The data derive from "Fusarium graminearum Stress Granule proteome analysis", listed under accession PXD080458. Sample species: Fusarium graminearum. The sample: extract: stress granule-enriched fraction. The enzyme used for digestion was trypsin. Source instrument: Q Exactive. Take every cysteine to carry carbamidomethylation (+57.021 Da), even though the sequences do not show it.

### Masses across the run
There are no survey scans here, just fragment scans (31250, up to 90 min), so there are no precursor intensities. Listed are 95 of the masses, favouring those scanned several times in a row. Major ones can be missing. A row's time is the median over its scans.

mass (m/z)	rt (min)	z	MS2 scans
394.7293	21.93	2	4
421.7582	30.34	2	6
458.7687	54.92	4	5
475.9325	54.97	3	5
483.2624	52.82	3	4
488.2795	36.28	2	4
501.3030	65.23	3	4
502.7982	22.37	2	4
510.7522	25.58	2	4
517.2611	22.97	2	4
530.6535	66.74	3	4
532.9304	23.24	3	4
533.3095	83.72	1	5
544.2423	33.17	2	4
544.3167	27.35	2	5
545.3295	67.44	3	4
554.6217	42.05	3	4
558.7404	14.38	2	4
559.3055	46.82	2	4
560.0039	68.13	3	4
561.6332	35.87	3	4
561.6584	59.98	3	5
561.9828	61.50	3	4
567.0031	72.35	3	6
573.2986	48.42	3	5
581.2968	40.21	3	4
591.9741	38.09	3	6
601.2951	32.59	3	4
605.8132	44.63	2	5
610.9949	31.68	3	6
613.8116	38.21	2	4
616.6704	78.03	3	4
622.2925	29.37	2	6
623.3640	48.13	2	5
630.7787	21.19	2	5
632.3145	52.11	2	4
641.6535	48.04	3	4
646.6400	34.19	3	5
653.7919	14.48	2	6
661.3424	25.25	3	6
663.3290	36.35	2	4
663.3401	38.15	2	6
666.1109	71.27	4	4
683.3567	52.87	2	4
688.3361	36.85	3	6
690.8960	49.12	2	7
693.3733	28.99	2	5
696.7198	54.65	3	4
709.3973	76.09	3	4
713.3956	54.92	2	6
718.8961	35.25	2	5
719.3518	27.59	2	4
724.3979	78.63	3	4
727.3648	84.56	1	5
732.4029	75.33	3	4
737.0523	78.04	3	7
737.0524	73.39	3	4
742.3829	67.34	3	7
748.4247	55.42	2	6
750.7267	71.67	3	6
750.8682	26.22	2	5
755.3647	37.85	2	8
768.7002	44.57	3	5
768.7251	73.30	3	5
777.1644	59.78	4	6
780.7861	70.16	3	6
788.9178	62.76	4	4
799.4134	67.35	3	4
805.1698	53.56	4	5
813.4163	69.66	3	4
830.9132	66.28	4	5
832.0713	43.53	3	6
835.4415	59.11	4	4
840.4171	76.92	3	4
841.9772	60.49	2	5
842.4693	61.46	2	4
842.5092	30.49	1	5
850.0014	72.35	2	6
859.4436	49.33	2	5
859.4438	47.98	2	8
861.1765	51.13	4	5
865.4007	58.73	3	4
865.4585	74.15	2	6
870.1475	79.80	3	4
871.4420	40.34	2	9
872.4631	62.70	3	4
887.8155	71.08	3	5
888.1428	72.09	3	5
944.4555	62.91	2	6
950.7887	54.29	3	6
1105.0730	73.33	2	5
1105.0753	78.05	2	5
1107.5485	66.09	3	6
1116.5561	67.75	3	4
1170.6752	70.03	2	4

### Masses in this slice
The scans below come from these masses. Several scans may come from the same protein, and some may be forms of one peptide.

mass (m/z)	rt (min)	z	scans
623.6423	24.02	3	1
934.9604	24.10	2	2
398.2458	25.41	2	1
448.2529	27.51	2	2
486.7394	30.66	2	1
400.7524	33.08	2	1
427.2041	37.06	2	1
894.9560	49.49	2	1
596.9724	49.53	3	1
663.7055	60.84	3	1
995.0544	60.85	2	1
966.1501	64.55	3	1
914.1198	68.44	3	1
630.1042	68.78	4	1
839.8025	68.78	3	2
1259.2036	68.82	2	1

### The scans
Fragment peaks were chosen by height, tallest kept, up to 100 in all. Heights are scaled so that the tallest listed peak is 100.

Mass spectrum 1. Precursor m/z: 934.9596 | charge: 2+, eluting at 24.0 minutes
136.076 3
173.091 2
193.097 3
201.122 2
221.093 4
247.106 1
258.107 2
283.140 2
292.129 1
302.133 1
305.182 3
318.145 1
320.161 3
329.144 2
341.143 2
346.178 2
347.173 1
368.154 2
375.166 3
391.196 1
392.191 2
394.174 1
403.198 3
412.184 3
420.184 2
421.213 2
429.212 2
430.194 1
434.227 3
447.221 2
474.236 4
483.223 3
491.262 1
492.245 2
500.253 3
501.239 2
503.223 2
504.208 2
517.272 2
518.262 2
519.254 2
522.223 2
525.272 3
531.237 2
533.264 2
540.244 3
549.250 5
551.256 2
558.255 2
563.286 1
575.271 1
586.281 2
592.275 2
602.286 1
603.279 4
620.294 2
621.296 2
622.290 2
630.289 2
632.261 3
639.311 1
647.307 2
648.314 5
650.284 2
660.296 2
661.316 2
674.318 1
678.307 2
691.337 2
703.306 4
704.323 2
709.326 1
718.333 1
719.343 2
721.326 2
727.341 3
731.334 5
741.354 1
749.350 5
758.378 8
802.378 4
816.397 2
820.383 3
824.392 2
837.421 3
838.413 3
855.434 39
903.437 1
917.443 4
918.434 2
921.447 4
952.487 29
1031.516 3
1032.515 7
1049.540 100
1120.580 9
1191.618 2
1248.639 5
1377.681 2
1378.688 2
Peptide: GYVTAEGAAPPPPQNNASK (prob. 99%)
Source protein: Uncharacterized protein (MDCFG202_LOCUS300992, A0A2H3GTB7, Gibberella zeae)
Annotated peaks: y3 (305.18) | y5 (533.26) | y7 (758.38) | y8 (855.43) | y9 (952.49) | y10 (1049.54) | y10^2 (525.27) | y11 (1120.58) | y12 (1191.62) | y13 (1248.64) | y14 (1377.68) | b2 (221.09) | b3 (320.16) | b4 (421.21) | b5 (492.25) | b6 (621.30) | b7 (678.31) | b8 (749.35) | b9 (820.38) | b10 (917.44) | y7-NH3 (741.35) | y8-H2O (837.42) | y8-NH3 (838.41) | y10-H2O (1031.52) | y10-NH3 (1032.52) | y17-NH3^2 (816.40) | b4-H2O (403.20) | b5-H2O (474.24) | b6-H2O (603.28) | b7-H2O (660.30) | b8-H2O (731.33) | b9-H2O (802.38) | a2 (193.10) | int TA (173.09) | int VT (201.12) | int AEG (258.11) | int TAE (302.13) | int AEGA (329.14) | int PPQNN (551.26) | int PPPQNN (648.31) | immonium Y (136.08) | y14 13C (1378.69)

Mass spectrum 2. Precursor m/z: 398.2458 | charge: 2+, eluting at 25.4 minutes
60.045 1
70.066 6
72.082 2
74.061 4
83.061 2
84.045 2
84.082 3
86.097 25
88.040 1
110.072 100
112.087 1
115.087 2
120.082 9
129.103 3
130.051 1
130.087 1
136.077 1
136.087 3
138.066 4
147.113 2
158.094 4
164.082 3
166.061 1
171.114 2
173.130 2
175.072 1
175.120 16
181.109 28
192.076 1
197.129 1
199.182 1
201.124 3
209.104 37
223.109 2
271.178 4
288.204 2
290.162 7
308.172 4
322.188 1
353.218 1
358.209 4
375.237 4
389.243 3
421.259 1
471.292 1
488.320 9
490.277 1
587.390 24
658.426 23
Peptide: HAVLSLR (prob. 99%)
Source protein: Uncharacterized protein (MDCFG202_LOCUS300992, A0A2H3GTB7, Gibberella zeae)
Annotated peaks: y1 (175.12) | y2 (288.20) | y3 (375.24) | y4 (488.32) | y5 (587.39) | y6 (658.43) | b2 (209.10) | b3 (308.17) | b4 (421.26) | y1-NH3 (158.09) | y2-NH3 (271.18) | y3-NH3 (358.21) | y4-NH3 (471.29) | b3-H2O (290.16) | b5-H2O (490.28) | a2 (181.11) | p-H2O^2 (389.24) | int AV (171.11) | int LS-CO (173.13) | int LS (201.12) | immonium S (60.05) | immonium V (72.08) | immonium L/I (86.10) | immonium H (110.07) | immonium R-NH3 (112.09)

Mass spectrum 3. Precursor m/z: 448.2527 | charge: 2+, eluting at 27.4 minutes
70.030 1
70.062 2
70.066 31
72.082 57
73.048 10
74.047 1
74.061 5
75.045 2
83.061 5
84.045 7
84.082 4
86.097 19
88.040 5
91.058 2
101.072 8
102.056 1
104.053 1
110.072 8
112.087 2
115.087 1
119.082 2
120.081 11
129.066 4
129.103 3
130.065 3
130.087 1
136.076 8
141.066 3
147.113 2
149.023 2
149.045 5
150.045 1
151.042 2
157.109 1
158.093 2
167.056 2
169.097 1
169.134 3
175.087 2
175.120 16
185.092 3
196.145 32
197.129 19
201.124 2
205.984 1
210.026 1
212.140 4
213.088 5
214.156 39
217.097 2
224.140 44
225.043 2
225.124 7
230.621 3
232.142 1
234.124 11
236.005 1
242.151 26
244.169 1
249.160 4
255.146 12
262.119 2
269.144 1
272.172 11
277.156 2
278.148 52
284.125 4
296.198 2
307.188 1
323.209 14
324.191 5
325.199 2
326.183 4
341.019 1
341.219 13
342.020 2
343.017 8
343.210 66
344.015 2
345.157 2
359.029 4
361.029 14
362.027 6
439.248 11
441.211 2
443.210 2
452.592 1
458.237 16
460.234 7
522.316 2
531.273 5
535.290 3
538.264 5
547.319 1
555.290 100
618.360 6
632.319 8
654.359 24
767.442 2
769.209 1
Peptide: QLVPDAPR (prob. 99%)
Source protein: Uncharacterized protein (MDCFG202_LOCUS300992, A0A2H3GTB7, Gibberella zeae)
Annotated peaks: y1 (175.12) | y2 (272.17) | y3 (343.21) | y4 (458.24) | y5 (555.29) | y5^2 (278.15) | y6 (654.36) | y7 (767.44) | b2 (242.15) | b3 (341.22) | y1-H2O (157.11) | y1-NH3 (158.09) | y2-NH3 (255.15) | y3-H2O (325.20) | y3-NH3 (326.18) | y4-NH3 (441.21) | y5-NH3 (538.26) | y5-H2O^2 (269.14) | b2-H2O (224.14) | b2-NH3 (225.12) | b3-H2O (323.21) | b3-NH3 (324.19) | b5-H2O (535.29) | a1 (101.07) | a2 (214.16) | p-H2O^2 (439.25) | int AP (169.10) | int VP-CO (169.13) | int PD-CO (185.09) | int VP (197.13) | int PD (213.09) | int PDA (284.13) | immonium P (70.07) | immonium V (72.08) | immonium Q-NH3 (84.05) | immonium L/I (86.10) | immonium D (88.04) | immonium R-NH3 (112.09)

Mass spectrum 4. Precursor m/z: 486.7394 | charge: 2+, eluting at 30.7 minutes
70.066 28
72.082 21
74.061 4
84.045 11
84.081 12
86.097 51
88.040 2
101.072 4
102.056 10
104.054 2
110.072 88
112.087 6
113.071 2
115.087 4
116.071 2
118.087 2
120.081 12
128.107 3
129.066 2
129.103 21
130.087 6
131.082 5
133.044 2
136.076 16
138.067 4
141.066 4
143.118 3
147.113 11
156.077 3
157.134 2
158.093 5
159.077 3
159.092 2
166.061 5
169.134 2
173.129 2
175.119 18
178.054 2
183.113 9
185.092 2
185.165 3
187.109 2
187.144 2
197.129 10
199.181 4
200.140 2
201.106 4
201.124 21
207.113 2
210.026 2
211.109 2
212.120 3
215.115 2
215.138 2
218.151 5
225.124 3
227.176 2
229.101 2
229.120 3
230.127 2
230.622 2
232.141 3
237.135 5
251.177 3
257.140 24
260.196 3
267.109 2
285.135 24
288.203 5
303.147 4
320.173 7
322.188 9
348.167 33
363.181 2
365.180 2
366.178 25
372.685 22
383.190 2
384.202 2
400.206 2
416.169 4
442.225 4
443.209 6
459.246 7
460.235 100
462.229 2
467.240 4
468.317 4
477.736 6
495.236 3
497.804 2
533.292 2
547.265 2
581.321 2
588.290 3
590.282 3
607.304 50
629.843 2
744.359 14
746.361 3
Peptide: EVHFPMGR (prob. 99%)
Source protein: Uncharacterized protein (MDCFG202_LOCUS300992, A0A2H3GTB7, Gibberella zeae)
Annotated peaks: y1 (175.12) | y2 (232.14) | y3 (363.18) | y4 (460.24) | y4^2 (230.62) | y5 (607.30) | y6 (744.36) | y6^2 (372.69) | b2 (229.12) | b3 (366.18) | y1-NH3 (158.09) | y2-NH3 (215.12) | y4-H2O (442.23) | y4-NH3 (443.21) | y5-NH3 (590.28) | b2-H2O (211.11) | b3-H2O (348.17) | b4-H2O (495.24) | a1 (102.06) | a2 (201.12) | p-H2O^2 (477.74) | int PM-CO (201.11) | int PM (229.10) | int VH (237.14) | int HF-CO (257.14) | int HF (285.14) | int VHF (384.20) | immonium P (70.07) | immonium V (72.08) | immonium E-H2O (84.05) | immonium M (104.05) | immonium H (110.07) | immonium R-NH3 (112.09) | immonium F (120.08)

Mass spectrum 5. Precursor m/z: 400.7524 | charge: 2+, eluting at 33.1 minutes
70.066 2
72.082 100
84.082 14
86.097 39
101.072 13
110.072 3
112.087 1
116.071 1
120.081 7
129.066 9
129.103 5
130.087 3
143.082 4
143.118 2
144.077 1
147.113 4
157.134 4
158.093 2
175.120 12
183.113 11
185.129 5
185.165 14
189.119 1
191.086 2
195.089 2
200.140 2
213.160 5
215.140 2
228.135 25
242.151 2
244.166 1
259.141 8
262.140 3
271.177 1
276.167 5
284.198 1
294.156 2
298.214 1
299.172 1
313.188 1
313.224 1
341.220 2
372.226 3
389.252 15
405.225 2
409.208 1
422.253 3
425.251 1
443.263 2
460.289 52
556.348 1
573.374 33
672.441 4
Peptide: GAVLALTR (prob. 99%)
Source protein: Uncharacterized protein (MDCFG202_LOCUS300992, A0A2H3GTB7, Gibberella zeae)
Annotated peaks: y1 (175.12) | y2 (276.17) | y3 (389.25) | y4 (460.29) | y5 (573.37) | y6 (672.44) | b2 (129.07) | b3 (228.14) | b4 (341.22) | y1-NH3 (158.09) | y2-NH3 (259.14) | y3-NH3 (372.23) | y4-NH3 (443.26) | y5-NH3 (556.35) | a2 (101.07) | a3 (200.14) | a4 (313.22) | int LA-CO (157.13) | int LA (185.13) | int VL-CO (185.17) | int VL (213.16) | int LT (215.14) | int AVL (284.20) | int LAL (298.21) | immonium V (72.08) | immonium L/I (86.10) | immonium R-NH3 (112.09)

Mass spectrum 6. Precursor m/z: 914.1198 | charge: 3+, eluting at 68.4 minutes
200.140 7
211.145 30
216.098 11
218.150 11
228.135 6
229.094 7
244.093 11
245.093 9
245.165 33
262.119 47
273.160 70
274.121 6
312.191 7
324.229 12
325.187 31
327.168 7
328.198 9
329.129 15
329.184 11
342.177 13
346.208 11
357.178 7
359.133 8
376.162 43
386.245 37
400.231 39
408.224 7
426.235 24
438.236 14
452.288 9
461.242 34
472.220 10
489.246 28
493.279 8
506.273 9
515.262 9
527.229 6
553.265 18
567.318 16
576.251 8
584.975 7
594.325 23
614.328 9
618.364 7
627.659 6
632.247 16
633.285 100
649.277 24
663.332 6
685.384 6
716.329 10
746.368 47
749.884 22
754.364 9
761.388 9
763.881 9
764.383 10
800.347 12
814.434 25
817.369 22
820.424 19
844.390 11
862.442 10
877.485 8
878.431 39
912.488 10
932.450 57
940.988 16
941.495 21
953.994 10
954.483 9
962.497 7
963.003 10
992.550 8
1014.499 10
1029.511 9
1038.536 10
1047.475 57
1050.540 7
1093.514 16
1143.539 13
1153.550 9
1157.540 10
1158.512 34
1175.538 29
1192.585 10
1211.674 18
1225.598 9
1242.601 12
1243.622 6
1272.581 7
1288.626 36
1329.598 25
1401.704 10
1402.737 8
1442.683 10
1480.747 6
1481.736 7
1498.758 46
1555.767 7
Peptide: FNNLCPAPLNTPLLQDWLGDDQAK (prob. 99%)
Source protein: Uncharacterized protein (MDCFG202_LOCUS300992, A0A2H3GTB7, Gibberella zeae)
Annotated peaks: y2 (218.15) | y3 (346.21) | y6 (633.29) | y7 (746.37) | y8 (932.45) | y9 (1047.48) | y10 (1175.54) | y11 (1288.63) | y12 (1401.70) | y13 (1498.76) | y13^2 (749.88) | y17^2 (962.50) | b2 (262.12) | b3 (376.16) | b4 (489.25) | b5 (649.28) | b7 (817.37) | b11 (1242.60) | y2-H2O (200.14) | y3-H2O (328.20) | y3-NH3 (329.18) | y10-NH3 (1158.51) | y13-H2O (1480.75) | y13-NH3 (1481.74) | b2-NH3 (245.09) | b3-NH3 (359.13) | b4-NH3 (472.22) | b5-NH3 (632.25) | b7-NH3 (800.35) | int PL (211.15) | int NT (216.10) | int NL (228.14) | int NN (229.09) | int QD (244.09) | int LC (274.12) | int TPL (312.19) | int PLL (324.23) | int PLN (325.19) | int CPA (329.13) | int NNL (342.18) | int LQD (357.18) | int PLNT (426.24) | int PLLQ (452.29) | int PAPLN (493.28) | int PLLQD (567.32) | int PAPLNT (594.33) | y17^2 13C (963.00)

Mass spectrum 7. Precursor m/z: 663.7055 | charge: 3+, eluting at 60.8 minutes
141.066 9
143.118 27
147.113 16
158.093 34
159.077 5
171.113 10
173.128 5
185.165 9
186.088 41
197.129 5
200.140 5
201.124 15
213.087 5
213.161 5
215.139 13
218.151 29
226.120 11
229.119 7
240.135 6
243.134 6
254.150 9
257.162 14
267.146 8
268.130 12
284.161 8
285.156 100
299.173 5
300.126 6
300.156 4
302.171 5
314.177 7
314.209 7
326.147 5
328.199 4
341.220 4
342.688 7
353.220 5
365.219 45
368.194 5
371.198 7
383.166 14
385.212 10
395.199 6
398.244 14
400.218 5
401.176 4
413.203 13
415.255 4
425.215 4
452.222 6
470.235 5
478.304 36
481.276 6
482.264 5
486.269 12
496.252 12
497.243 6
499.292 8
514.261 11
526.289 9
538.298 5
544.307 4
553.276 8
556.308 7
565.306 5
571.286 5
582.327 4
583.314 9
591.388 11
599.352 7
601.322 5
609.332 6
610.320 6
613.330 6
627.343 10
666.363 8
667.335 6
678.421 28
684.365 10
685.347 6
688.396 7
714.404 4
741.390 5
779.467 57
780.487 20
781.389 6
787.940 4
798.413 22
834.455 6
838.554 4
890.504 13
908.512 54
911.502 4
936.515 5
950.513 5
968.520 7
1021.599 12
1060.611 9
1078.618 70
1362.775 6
Peptide: NAVITGAGGGIGLETSILFAK (prob. 99%)
Source protein: Uncharacterized protein (MDCFG202_LOCUS300992, A0A2H3GTB7, Gibberella zeae)
Annotated peaks: y1 (147.11) | y2 (218.15) | y3 (365.22) | y4 (478.30) | y5 (591.39) | y6 (678.42) | y7 (779.47) | y8 (908.51) | y9 (1021.60) | y10 (1078.62) | y14 (1362.78) | b2 (186.09) | b3 (285.16) | b4 (398.24) | b5 (499.29) | b6 (556.31) | b7 (627.34) | b8 (684.37) | b9 (741.39) | b10 (798.41) | b11 (911.50) | b12 (968.52) | y2-H2O (200.14) | y2-NH3 (201.12) | y8-H2O (890.50) | y10-H2O (1060.61) | b3-H2O (267.15) | b3-NH3 (268.13) | b5-H2O (481.28) | b5-NH3 (482.26) | b6-H2O (538.30) | b7-H2O (609.33) | b7-NH3 (610.32) | b8-H2O (666.36) | b10-NH3 (781.39) | b12-H2O (950.51) | a2 (158.09) | a3 (257.16) | a7 (599.35) | int TG-H2O (141.07) | int AV-CO (143.12) | int TG (159.08) | int AV (171.11) | int VI-CO (185.17) | int IT-H2O (197.13) | int VI (213.16) | int IT (215.14) | int LE (243.13) | int TSI-H2O (284.16) | int GLE (300.16) | int TSI (302.17) | int VIT (314.21) | int GIGL (341.22) | int TSIL (415.26)

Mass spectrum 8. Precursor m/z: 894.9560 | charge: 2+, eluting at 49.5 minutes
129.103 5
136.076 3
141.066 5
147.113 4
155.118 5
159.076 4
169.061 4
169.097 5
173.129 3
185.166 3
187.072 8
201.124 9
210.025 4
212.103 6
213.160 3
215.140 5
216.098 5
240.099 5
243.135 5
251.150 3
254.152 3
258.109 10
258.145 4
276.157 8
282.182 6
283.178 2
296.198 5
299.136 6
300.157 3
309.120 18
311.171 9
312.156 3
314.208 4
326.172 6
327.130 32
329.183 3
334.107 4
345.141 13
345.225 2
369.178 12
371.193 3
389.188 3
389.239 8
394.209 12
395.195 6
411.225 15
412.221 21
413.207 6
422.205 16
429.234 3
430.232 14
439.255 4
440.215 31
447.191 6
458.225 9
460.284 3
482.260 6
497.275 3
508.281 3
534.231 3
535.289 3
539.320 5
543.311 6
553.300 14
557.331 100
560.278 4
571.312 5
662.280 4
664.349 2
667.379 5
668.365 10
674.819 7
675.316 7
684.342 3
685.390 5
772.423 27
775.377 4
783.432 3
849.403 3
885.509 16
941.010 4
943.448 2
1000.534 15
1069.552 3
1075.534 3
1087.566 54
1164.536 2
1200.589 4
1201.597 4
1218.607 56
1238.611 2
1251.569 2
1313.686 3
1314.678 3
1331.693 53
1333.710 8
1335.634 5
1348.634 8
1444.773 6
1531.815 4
Peptide: EGASILMSDISQPALEK (prob. 99%)
Source protein: Uncharacterized protein (MDCFG202_LOCUS300992, A0A2H3GTB7, Gibberella zeae)
Annotated peaks: y1 (147.11) | y2 (276.16) | y3 (389.24) | y5 (557.33) | y6 (685.39) | y7 (772.42) | y8 (885.51) | y9 (1000.53) | y10 (1087.57) | y11 (1218.61) | y12 (1331.69) | y13 (1444.77) | y14 (1531.82) | b2 (187.07) | b3 (258.11) | b4 (345.14) | b5 (458.23) | b6 (571.31) | y1-H2O (129.10) | y2-H2O (258.15) | y5-H2O (539.32) | y6-H2O (667.38) | y6-NH3 (668.37) | y10-H2O (1069.55) | y11-H2O (1200.59) | y12-H2O (1313.69) | b2-H2O (169.06) | b3-H2O (240.10) | b4-H2O (327.13) | b5-H2O (440.22) | b6-H2O (553.30) | b7-H2O (684.34) | a2 (159.08) | a5 (430.23) | int PA (169.10) | int SI-CO (173.13) | int SI (201.12) | int LE-CO (215.14) | int SQ (216.10) | int LE (243.14) | int PAL (282.18) | int SIL-H2O (296.20) | int ISQ-H2O (311.17) | int SIL (314.21) | int ISQ (329.18) | int MSD (334.11) | int PALE (411.23) | int LMSD (447.19) | y11-H2O 13C (1201.60)

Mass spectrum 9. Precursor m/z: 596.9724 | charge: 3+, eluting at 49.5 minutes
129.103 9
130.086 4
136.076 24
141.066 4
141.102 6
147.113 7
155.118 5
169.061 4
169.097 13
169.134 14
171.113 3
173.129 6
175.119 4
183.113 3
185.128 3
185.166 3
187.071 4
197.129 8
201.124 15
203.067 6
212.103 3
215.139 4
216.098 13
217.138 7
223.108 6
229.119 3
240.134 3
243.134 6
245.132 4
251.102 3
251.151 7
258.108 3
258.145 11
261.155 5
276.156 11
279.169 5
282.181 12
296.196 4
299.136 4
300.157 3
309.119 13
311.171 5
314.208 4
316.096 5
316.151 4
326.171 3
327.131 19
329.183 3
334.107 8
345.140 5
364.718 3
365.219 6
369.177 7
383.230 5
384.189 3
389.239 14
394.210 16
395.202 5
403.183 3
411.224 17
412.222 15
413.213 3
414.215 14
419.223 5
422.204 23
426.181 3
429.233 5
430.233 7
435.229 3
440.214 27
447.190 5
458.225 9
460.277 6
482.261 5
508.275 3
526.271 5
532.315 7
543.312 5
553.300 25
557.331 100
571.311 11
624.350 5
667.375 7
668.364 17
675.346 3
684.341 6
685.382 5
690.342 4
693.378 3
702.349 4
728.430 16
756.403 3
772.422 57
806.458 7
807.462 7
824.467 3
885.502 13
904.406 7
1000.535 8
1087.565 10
Same neutral mass as scan 8, at another charge and at about the same time. Shared peaks include scan 8's y2, y3, y5, y6, y7, y8, y9 and y10.
Peptide: EGASILMSDISQPALEK (prob. 99%)
Source protein: Uncharacterized protein (MDCFG202_LOCUS300992, A0A2H3GTB7, Gibberella zeae)
Annotated peaks: y1 (147.11) | y2 (276.16) | y3 (389.24) | y4 (460.28) | y5 (557.33) | y5^2 (279.17) | y6 (685.38) | y7 (772.42) | y8 (885.50) | y9 (1000.54) | y10 (1087.57) | b2 (187.07) | b3 (258.11) | b4 (345.14) | b5 (458.23) | b6 (571.31) | b7 (702.35) | b9 (904.41) | y1-H2O (129.10) | y1-NH3 (130.09) | y2-H2O (258.15) | y6-H2O (667.38) | y6-NH3 (668.36) | b2-H2O (169.06) | b4-H2O (327.13) | b5-H2O (440.21) | b6-H2O (553.30) | b7-H2O (684.34) | a5 (430.23) | a6 (543.31) | int PA-CO (141.10) | int PA (169.10) | int SI-CO (173.13) | int SI-H2O (183.11) | int AL (185.13) | int SI (201.12) | int SD (203.07) | int LE-CO (215.14) | int SQ (216.10) | int LM-CO (217.14) | int DI (229.12) | int LE (243.13) | int LM (245.13) | int PAL (282.18) | int SIL-H2O (296.20) | int ISQ-H2O (311.17) | int SIL (314.21) | int MSD-H2O (316.10) | int SDI (316.15) | int ISQ (329.18) | int MSD (334.11) | int SQPA (384.19) | int SDIS (403.18) | int PALE (411.22) | int LMSD (447.19)
Apparently also in the isolation window: IHYPLISYAPVISANK, 3+, precursor 596.00. Ions: b2 (251.15) | y2 (261.16) | b3 (414.22) | y4 (419.22) | b5 (624.35) | y7 (728.43) | b7 (824.47)

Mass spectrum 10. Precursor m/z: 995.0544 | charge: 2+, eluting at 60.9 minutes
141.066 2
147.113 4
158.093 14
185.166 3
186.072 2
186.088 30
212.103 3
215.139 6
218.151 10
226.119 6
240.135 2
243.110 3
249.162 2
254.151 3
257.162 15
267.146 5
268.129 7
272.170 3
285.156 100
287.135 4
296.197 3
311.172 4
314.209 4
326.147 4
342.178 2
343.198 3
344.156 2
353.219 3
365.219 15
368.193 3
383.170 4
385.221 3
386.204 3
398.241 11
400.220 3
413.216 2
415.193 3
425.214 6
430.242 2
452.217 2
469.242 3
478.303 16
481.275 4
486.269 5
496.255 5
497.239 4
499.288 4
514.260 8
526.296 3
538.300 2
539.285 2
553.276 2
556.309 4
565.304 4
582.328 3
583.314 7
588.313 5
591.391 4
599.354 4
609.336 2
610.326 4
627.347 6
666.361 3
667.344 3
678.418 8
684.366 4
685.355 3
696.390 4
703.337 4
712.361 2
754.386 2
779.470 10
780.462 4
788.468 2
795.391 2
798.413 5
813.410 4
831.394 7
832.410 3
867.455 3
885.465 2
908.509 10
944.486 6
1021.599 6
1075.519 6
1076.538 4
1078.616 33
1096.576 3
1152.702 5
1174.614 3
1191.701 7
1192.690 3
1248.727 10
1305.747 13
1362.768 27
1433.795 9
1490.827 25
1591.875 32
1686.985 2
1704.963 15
The same neutral mass as scan 7, in a different charge state and at about the same time. The peaks in common include that scan's y4, y5, y6, y7, y8, y9, y10 and y14.
Peptide: NAVITGAGGGIGLETSILFAK (prob. 99%)
Source protein: Uncharacterized protein (MDCFG202_LOCUS300992, A0A2H3GTB7, Gibberella zeae)
Annotated peaks: y1 (147.11) | y2 (218.15) | y3 (365.22) | y4 (478.30) | y5 (591.39) | y6 (678.42) | y7 (779.47) | y8 (908.51) | y9 (1021.60) | y10 (1078.62) | y11 (1191.70) | y12 (1248.73) | y13 (1305.75) | y14 (1362.77) | y15 (1433.80) | y16 (1490.83) | y17 (1591.88) | y18 (1704.96) | b2 (186.09) | b3 (285.16) | b4 (398.24) | b5 (499.29) | b6 (556.31) | b7 (627.35) | b8 (684.37) | b10 (798.41) | b3-H2O (267.15) | b3-NH3 (268.13) | b5-H2O (481.28) | b6-H2O (538.30) | b6-NH3 (539.29) | b7-H2O (609.34) | b7-NH3 (610.33) | b8-H2O (666.36) | b8-NH3 (667.34) | a2 (158.09) | a3 (257.16) | a7 (599.35) | int IT (215.14) | int GAGG (243.11) | int TGAG (287.14) | int VIT-H2O (296.20) | int VIT (314.21) | int ITGA (343.20)

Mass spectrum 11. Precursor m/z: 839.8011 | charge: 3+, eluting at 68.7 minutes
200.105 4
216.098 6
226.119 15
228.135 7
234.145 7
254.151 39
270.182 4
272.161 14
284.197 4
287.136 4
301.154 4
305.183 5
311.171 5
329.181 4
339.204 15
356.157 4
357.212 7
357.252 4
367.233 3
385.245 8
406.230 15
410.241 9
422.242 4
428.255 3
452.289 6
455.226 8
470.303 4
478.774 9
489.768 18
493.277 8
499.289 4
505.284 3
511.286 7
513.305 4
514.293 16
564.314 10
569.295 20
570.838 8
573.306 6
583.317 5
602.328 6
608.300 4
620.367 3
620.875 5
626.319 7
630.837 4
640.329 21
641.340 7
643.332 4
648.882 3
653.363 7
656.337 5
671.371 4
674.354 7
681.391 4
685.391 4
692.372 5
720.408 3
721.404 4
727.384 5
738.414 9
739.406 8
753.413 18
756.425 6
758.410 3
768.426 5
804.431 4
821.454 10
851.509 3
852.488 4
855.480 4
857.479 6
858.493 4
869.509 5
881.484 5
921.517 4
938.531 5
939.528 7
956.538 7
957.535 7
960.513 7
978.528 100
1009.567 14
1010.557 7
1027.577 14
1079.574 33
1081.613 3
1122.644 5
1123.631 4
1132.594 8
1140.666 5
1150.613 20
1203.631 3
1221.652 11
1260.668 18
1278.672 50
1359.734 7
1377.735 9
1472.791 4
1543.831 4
Peptide: ASIINTASVVALVGAATPQLAYTASK (prob. 99%)
Source protein: Uncharacterized protein (MDCFG202_LOCUS300992, A0A2H3GTB7, Gibberella zeae)
Annotated peaks: y2 (234.15) | y3 (305.18) | y4 (406.23) | y5 (569.30) | y6 (640.33) | y7 (753.41) | y8 (881.48) | y9 (978.53) | y9^2 (489.77) | y10 (1079.57) | y11 (1150.61) | y12 (1221.65) | y13 (1278.67) | y14 (1377.74) | y23^2 (1123.63) | b3 (272.16) | b4 (385.25) | b5 (499.29) | b7 (671.37) | b8 (758.41) | b9 (857.48) | b10 (956.54) | b11 (1027.58) | b12 (1140.67) | y9-H2O (960.51) | y11-H2O (1132.59) | y12-H2O (1203.63) | y12-H2O^2 (602.33) | y13-H2O (1260.67) | y13-H2O^2 (630.84) | y14-H2O (1359.73) | b3-H2O (254.15) | b4-H2O (367.23) | b6-NH3 (583.32) | b7-H2O (653.36) | b10-H2O (938.53) | b11-H2O (1009.57) | b11-NH3 (1010.56) | b12-H2O (1122.64) | a4 (357.25) | int GAA (200.11) | int NT (216.10) | int PQ (226.12) | int IN (228.14) | int VVA (270.18) | int VAL (284.20) | int NTA (287.14) | int GAAT (301.15) | int INT-H2O (311.17) | int INT (329.18) | int PQL (339.20) | int ASVV (357.21) | int PQLA (410.24) | int PQLAY (573.31) | int PQLAYT (674.35) | b10 13C (957.54)

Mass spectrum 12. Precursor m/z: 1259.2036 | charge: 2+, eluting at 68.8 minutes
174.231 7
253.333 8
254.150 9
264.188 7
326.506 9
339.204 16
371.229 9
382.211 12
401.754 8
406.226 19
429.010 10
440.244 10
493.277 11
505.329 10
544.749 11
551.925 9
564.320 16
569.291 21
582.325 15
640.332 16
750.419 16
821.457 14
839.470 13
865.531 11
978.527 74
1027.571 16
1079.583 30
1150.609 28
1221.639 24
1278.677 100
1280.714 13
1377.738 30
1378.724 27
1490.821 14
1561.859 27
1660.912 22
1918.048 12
The same neutral mass as scan 11, at another charge and at about the same time. The peaks in common include scan 11's y5, y6, y9, y10, y11, y12, y13 and y14.
Peptide: ASIINTASVVALVGAATPQLAYTASK (prob. 99%)
Source protein: Uncharacterized protein (MDCFG202_LOCUS300992, A0A2H3GTB7, Gibberella zeae)
Annotated peaks: y4 (406.23) | y5 (569.29) | y6 (640.33) | y9 (978.53) | y10 (1079.58) | y11 (1150.61) | y12 (1221.64) | y13 (1278.68) | y14 (1377.74) | y15 (1490.82) | y16 (1561.86) | y17 (1660.91) | y20 (1918.05) | b11 (1027.57) | b3-H2O (254.15) | b6-H2O (582.33) | b9-H2O (839.47) | int PQL (339.20)

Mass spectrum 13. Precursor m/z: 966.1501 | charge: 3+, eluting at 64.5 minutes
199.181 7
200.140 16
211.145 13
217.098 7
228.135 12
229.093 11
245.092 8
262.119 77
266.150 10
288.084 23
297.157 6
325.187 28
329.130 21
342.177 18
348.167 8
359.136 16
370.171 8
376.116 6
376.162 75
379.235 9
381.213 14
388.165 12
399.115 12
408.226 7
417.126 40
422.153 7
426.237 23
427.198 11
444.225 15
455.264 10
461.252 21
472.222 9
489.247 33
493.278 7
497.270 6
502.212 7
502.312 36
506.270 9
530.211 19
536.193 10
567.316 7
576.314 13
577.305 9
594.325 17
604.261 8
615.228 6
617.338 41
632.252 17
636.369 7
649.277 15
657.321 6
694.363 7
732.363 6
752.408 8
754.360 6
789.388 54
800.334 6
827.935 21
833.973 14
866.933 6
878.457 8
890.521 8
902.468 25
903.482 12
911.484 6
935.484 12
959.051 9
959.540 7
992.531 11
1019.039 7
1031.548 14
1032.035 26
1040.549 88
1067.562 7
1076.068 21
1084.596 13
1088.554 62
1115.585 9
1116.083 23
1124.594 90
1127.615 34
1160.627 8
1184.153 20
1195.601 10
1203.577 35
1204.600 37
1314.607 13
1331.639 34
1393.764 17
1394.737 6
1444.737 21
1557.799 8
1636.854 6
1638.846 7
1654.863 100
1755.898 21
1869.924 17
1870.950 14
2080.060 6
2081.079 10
Against scan 6, the neutral mass is about 156.09 Da heavier. Recurring here: that scan's b2, b3, b4 and b5. Moved by the same mass: that scan's y3 to 502.31 (y4 here), y6 to 789.39 (y7 here), y7 to 902.47 (y8 here), y8 to 1088.55 (y9 here), y9 to 1203.58 (y10 here).
Peptide: FNNLCPAPLNTPLLQDWLGDDQAKR (prob. 99%)
Source protein: Uncharacterized protein (MDCFG202_LOCUS300992, A0A2H3GTB7, Gibberella zeae)
Annotated peaks: y4 (502.31) | y5 (617.34) | y6 (732.36) | y7 (789.39) | y8 (902.47) | y9 (1088.55) | y10 (1203.58) | y11 (1331.64) | y12 (1444.74) | y13 (1557.80) | y14 (1654.86) | y14^2 (827.94) | y15 (1755.90) | y15^2 (878.46) | y16^2 (935.48) | y18^2 (1040.55) | y19^2 (1076.07) | y20^2 (1124.59) | y21^2 (1204.60) | b2 (262.12) | b3 (376.16) | b4 (489.25) | b5 (649.28) | y11-NH3 (1314.61) | y11-H2O^2 (657.32) | y14-H2O (1636.85) | y18-H2O^2 (1031.55) | y18-NH3^2 (1032.04) | y19-NH3^2 (1067.56) | y20-H2O^2 (1115.59) | y20-NH3^2 (1116.08) | y21-H2O^2 (1195.60) | b2-NH3 (245.09) | b3-NH3 (359.14) | b4-NH3 (472.22) | b5-NH3 (632.25) | b7-NH3 (800.33) | a3 (348.17) | a4 (461.25) | int AK (200.14) | int PL (211.15) | int NL (228.14) | int NN (229.09) | int PAP (266.15) | int GDD (288.08) | int PLN (325.19) | int CPA (329.13) | int NNL (342.18) | int PAPL (379.24) | int NLC (388.17) | int PLNT (426.24) | int PAPLN (493.28) | int NNLC (502.21) | int PLLQD (567.32) | int PAPLNT (594.33) | int PLNTPL (636.37)

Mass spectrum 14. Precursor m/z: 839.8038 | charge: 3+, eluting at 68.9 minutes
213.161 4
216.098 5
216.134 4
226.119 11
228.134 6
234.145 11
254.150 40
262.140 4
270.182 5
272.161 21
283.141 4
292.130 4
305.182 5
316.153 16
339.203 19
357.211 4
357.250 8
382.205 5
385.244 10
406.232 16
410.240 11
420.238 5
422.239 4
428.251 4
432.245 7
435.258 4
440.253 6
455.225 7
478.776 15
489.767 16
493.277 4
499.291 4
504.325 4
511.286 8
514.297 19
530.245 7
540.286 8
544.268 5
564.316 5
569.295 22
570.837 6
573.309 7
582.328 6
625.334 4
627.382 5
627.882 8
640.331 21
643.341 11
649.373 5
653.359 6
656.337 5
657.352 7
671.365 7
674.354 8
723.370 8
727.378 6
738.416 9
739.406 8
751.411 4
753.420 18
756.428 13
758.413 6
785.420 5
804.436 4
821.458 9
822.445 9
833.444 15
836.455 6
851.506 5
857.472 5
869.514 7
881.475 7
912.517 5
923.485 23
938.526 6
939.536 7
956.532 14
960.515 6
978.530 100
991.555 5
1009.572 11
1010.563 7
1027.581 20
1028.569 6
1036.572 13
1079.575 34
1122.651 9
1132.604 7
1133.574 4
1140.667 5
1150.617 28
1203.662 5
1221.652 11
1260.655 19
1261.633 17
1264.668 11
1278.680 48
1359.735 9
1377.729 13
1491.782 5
Same neutral mass as scan 12, in a different charge state and at about the same time. Recurring here: that scan's y5, y6, y9, y10, y11, y12, y13 and y14.
Peptide: ASIINTASVVALVGAATPQLAYTASK (prob. 99%)
Source protein: Uncharacterized protein (MDCFG202_LOCUS300992, A0A2H3GTB7, Gibberella zeae)
Annotated peaks: y2 (234.15) | y3 (305.18) | y4 (406.23) | y5 (569.30) | y6 (640.33) | y7 (753.42) | y8 (881.48) | y9 (978.53) | y9^2 (489.77) | y10 (1079.58) | y10^2 (540.29) | y11 (1150.62) | y12 (1221.65) | y13 (1278.68) | y14 (1377.73) | b3 (272.16) | b4 (385.24) | b5 (499.29) | b7 (671.37) | b8 (758.41) | b9 (857.47) | b10 (956.53) | b11 (1027.58) | b12 (1140.67) | y2-H2O (216.13) | y9-H2O (960.52) | y11-H2O (1132.60) | y11-NH3 (1133.57) | y13-H2O (1260.66) | y13-NH3 (1261.63) | y14-H2O (1359.74) | y17-NH3^2 (822.45) | b3-H2O (254.15) | b6-H2O (582.33) | b7-H2O (653.36) | b10-H2O (938.53) | b11-H2O (1009.57) | b11-NH3 (1010.56) | b12-H2O (1122.65) | a4 (357.25) | int LV (213.16) | int NT (216.10) | int PQ (226.12) | int IN (228.13) | int VVA (270.18) | int PQL (339.20) | int PQLA (410.24) | int SIIN (428.25) | int TPQL (440.25) | int PQLAY (573.31) | int PQLAYT (674.35) | b10-H2O 13C (939.54)

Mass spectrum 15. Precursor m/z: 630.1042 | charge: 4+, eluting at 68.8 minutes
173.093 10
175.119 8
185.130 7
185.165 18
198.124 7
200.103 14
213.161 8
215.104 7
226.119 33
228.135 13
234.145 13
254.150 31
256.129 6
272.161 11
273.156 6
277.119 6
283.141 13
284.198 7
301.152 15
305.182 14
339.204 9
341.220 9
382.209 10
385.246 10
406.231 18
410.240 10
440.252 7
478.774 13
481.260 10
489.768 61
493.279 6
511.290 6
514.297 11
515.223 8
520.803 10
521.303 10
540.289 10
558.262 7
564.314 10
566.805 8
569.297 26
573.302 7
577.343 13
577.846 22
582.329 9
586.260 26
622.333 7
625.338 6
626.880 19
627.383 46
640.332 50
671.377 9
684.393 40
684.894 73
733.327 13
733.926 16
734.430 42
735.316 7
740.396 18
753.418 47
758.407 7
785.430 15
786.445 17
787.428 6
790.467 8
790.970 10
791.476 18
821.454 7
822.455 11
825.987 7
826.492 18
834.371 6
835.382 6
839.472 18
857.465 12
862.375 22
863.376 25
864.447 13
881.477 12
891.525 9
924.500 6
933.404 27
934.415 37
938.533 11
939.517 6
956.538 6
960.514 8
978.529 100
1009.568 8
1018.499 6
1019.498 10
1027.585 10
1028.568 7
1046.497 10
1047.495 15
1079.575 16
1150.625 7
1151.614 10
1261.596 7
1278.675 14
Same neutral mass as scan 14, in a different charge state and at about the same time. Shared peaks include scan 14's y7, y8, y9, y9^2, y10, y10^2, y11 and y13.
Peptide: ASIINTASVVALVGAATPQLAYTASK (prob. 99%)
Source protein: Uncharacterized protein (MDCFG202_LOCUS300992, A0A2H3GTB7, Gibberella zeae)
Annotated peaks: y2 (234.15) | y3 (305.18) | y4 (406.23) | y5 (569.30) | y6 (640.33) | y7 (753.42) | y8 (881.48) | y9 (978.53) | y9^2 (489.77) | y10 (1079.58) | y10^2 (540.29) | y11 (1150.63) | y13 (1278.68) | b3 (272.16) | b4 (385.25) | b7 (671.38) | b8 (758.41) | b10 (956.54) | b11 (1027.59) | y8-NH3 (864.45) | y9-H2O (960.51) | y9-NH3^2 (481.26) | y11-H2O^2 (566.81) | y17-NH3^2 (822.46) | b3-H2O (254.15) | b6-H2O (582.33) | b8-H2O (740.40) | b9-H2O (839.47) | b10-H2O (938.53) | b10-NH3 (939.52) | b11-H2O (1009.57) | int GAA (200.10) | int VGA (228.14) | int VAL (284.20) | int GAAT (301.15) | int PQL (339.20) | int IIN (341.22) | int PQLA (410.24) | int TPQL (440.25) | int PQLAY (573.30)
Apparently also in the isolation window: RDENAFEALVDVIVRPAAGVGGTR, 4+, precursor 628.84. Ions: y1 (175.12) | b4 (515.22) | b5 (586.26) | b6 (733.33) | y9 (785.43) | b7 (862.38) | b8 (933.40) | b9 (1046.50)

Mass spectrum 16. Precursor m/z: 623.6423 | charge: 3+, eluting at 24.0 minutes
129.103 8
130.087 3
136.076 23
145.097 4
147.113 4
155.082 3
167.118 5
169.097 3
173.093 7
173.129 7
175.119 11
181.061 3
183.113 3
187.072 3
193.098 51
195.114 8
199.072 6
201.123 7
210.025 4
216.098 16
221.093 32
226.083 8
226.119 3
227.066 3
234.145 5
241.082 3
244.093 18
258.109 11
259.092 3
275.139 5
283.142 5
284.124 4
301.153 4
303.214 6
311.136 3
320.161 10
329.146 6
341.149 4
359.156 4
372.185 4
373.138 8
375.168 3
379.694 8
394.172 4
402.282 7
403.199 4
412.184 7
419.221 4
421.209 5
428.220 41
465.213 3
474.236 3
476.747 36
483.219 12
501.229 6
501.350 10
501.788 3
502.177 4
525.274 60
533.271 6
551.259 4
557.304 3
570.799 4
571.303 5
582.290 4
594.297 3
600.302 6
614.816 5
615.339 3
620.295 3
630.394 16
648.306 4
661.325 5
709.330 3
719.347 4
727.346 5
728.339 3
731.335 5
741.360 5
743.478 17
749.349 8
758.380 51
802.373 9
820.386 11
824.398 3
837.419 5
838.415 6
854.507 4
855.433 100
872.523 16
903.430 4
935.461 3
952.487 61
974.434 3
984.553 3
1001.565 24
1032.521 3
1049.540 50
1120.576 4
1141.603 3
Same neutral mass as scan 1, in a different charge state and at about the same time. The peaks in common include that scan's b9, y5, y7, y8, y9, y10, y10^2 and y11.
Peptide: GYVTAEGAAPPPPQNNASK (prob. 99%)
Source protein: Uncharacterized protein (MDCFG202_LOCUS300992, A0A2H3GTB7, Gibberella zeae)
Annotated peaks: y1 (147.11) | y2 (234.15) | y5 (533.27) | y6 (661.33) | y7 (758.38) | y7^2 (379.69) | y8 (855.43) | y8^2 (428.22) | y9 (952.49) | y9^2 (476.75) | y10 (1049.54) | y10^2 (525.27) | y11 (1120.58) | b2 (221.09) | b3 (320.16) | b4 (421.21) | b8 (749.35) | b9 (820.39) | y1-H2O (129.10) | y1-NH3 (130.09) | y7-NH3 (741.36) | y8-H2O (837.42) | y8-NH3 (838.42) | y9-NH3 (935.46) | y10-NH3 (1032.52) | b4-H2O (403.20) | b5-H2O (474.24) | b8-H2O (731.34) | b9-H2O (802.37) | a2 (193.10) | int TA-CO (145.10) | int TA-H2O (155.08) | int PP-CO (167.12) | int AP (169.10) | int TA (173.09) | int VT-CO (173.13) | int VT-H2O (183.11) | int EG (187.07) | int PP (195.11) | int VT (201.12) | int PQ (226.12) | int AEG (258.11) | int AEGA (329.15) | int TAEG (359.16) | int PPQNN (551.26) | immonium Y (136.08)

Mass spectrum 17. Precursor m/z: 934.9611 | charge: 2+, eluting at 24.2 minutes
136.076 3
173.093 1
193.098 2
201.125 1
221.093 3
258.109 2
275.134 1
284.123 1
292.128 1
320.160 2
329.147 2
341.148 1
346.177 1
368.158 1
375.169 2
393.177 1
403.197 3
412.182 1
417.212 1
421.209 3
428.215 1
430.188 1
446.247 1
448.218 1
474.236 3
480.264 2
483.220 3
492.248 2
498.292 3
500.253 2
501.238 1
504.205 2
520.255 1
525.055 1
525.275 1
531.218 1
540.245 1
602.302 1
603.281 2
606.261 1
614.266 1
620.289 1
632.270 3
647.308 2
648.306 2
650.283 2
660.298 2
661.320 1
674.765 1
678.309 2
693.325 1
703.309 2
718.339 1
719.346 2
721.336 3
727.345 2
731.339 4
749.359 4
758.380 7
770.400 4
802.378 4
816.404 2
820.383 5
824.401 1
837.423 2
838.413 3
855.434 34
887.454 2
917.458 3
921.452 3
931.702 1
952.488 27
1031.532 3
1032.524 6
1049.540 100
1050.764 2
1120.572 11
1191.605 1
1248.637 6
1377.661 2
Same neutral mass as scan 16, in a different charge state and at about the same time. Shared peaks include that scan's b9, y6, y7, y8, y9, y10, y10^2 and y11.
Peptide: GYVTAEGAAPPPPQNNASK (prob. 99%)
Source protein: Uncharacterized protein (MDCFG202_LOCUS300992, A0A2H3GTB7, Gibberella zeae)
Annotated peaks: y6 (661.32) | y7 (758.38) | y8 (855.43) | y9 (952.49) | y10 (1049.54) | y10^2 (525.28) | y11 (1120.57) | y12 (1191.61) | y13 (1248.64) | y14 (1377.66) | b2 (221.09) | b3 (320.16) | b4 (421.21) | b5 (492.25) | b7 (678.31) | b8 (749.36) | b9 (820.38) | y8-H2O (837.42) | y8-NH3 (838.41) | y10-H2O (1031.53) | y10-NH3 (1032.52) | y17-NH3^2 (816.40) | b4-H2O (403.20) | b5-H2O (474.24) | b6-H2O (603.28) | b7-H2O (660.30) | b8-H2O (731.34) | b9-H2O (802.38) | a2 (193.10) | int TA (173.09) | int VT (201.13) | int AEG (258.11) | int AEGA (329.15) | immonium Y (136.08)

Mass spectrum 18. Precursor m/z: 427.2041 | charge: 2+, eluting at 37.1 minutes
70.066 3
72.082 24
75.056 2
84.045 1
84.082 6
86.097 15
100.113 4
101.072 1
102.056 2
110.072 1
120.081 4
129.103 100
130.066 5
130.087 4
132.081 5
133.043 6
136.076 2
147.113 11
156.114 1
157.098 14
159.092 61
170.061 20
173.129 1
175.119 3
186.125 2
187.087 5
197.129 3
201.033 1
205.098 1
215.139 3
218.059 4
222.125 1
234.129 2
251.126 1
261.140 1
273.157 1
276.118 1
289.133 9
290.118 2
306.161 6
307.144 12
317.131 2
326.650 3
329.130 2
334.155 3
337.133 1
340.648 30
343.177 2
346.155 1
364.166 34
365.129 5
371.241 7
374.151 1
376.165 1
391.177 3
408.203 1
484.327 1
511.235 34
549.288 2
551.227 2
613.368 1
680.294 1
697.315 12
Peptide: GVWFGCK (prob. 99%)
Source protein: Uncharacterized protein (MDCFG202_LOCUS300992, A0A2H3GTB7, Gibberella zeae)
Annotated peaks: y1 (147.11) | y2 (307.14) | y3 (364.17) | y4 (511.24) | y5 (697.32) | b2 (157.10) | b3 (343.18) | y1-NH3 (130.09) | y2-H2O (289.13) | y2-NH3 (290.12) | y3-H2O (346.16) | y5-NH3 (680.29) | y5-NH3^2 (340.65) | a2 (129.10) | int FG (205.10) | int GC (218.06) | int WF-CO (306.16) | int WF (334.16) | int FGC (365.13) | int WFG (391.18) | immonium V (72.08) | immonium K-NH3 (84.08) | immonium F (120.08) | immonium C(cam) (133.04) | immonium W (159.09)

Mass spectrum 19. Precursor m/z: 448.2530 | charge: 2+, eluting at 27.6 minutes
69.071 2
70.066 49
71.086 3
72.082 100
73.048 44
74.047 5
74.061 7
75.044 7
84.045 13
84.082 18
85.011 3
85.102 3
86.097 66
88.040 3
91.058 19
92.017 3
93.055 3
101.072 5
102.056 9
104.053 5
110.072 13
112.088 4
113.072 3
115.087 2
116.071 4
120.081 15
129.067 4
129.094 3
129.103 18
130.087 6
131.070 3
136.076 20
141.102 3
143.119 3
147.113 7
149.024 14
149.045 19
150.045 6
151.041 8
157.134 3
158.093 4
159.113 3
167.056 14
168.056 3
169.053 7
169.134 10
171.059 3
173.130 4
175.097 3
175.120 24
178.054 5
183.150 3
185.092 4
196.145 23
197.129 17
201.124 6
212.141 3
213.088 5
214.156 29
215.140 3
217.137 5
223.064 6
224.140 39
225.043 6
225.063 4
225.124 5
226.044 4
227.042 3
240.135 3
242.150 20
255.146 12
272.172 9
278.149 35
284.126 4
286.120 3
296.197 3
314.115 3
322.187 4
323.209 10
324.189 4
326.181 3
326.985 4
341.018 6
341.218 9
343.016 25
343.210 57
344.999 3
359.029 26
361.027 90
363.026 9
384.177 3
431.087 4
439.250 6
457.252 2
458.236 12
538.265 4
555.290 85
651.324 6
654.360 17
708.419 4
Same precursor as scan 3 and at about the same time. The peaks in common include that scan's b3, y1, y2, y3, y4, y5, y5^2 and y6.
Peptide: QLVPDAPR (prob. 99%)
Source protein: Uncharacterized protein (MDCFG202_LOCUS300992, A0A2H3GTB7, Gibberella zeae)
Annotated peaks: y1 (175.12) | y2 (272.17) | y3 (343.21) | y4 (458.24) | y5 (555.29) | y5^2 (278.15) | y6 (654.36) | b2 (242.15) | b3 (341.22) | y1-NH3 (158.09) | y2-NH3 (255.15) | y3-NH3 (326.18) | y5-NH3 (538.27) | b2-H2O (224.14) | b2-NH3 (225.12) | b3-H2O (323.21) | b3-NH3 (324.19) | a1 (101.07) | a2 (214.16) | p-H2O^2 (439.25) | int VP-CO (169.13) | int PD-CO (185.09) | int VP (197.13) | int PD (213.09) | int PDA (284.13) | immonium P (70.07) | immonium V (72.08) | immonium Q-NH3 (84.05) | immonium L/I (86.10) | immonium D (88.04) | immonium R-NH3 (112.09)

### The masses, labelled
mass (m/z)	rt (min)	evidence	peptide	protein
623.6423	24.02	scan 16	GYVTAEGAAPPPPQNNASK	Uncharacterized protein (A0A2H3GTB7)
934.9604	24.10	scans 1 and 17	GYVTAEGAAPPPPQNNASK	Uncharacterized protein (A0A2H3GTB7)
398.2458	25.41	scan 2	HAVLSLR	Uncharacterized protein (A0A2H3GTB7)
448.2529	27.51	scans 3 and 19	QLVPDAPR	Uncharacterized protein (A0A2H3GTB7)
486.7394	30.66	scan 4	EVHFPMGR	Uncharacterized protein (A0A2H3GTB7)
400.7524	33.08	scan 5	GAVLALTR	Uncharacterized protein (A0A2H3GTB7)
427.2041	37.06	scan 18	GVWFGCK	Uncharacterized protein (A0A2H3GTB7)
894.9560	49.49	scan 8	EGASILMSDISQPALEK	Uncharacterized protein (A0A2H3GTB7)
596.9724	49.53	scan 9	EGASILMSDISQPALEK	Uncharacterized protein (A0A2H3GTB7)
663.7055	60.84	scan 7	NAVITGAGGGIGLETSILFAK	Uncharacterized protein (A0A2H3GTB7)
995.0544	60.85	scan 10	NAVITGAGGGIGLETSILFAK	Uncharacterized protein (A0A2H3GTB7)
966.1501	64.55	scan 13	FNNLCPAPLNTPLLQDWLGDDQAKR	Uncharacterized protein (A0A2H3GTB7)
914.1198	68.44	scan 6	FNNLCPAPLNTPLLQDWLGDDQAK	Uncharacterized protein (A0A2H3GTB7)
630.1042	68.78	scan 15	ASIINTASVVALVGAATPQLAYTASK	Uncharacterized protein (A0A2H3GTB7)
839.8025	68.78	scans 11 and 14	ASIINTASVVALVGAATPQLAYTASK	Uncharacterized protein (A0A2H3GTB7)
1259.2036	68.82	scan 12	ASIINTASVVALVGAATPQLAYTASK	Uncharacterized protein (A0A2H3GTB7)

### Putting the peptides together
- Scans 1, 2, 3, 4, 5, 6, 7, 8, 9, 10, 11, 12, 13, 14, 15, 16, 17, 18 and 19: 11 peptides of Uncharacterized protein (MDCFG202_LOCUS300992, A0A2H3GTB7, Gibberella zeae). These scans cover residues 12-49, 56-63, 125-138, 145-178, 191-215, 219-226 and 262-280 of its 283 residues.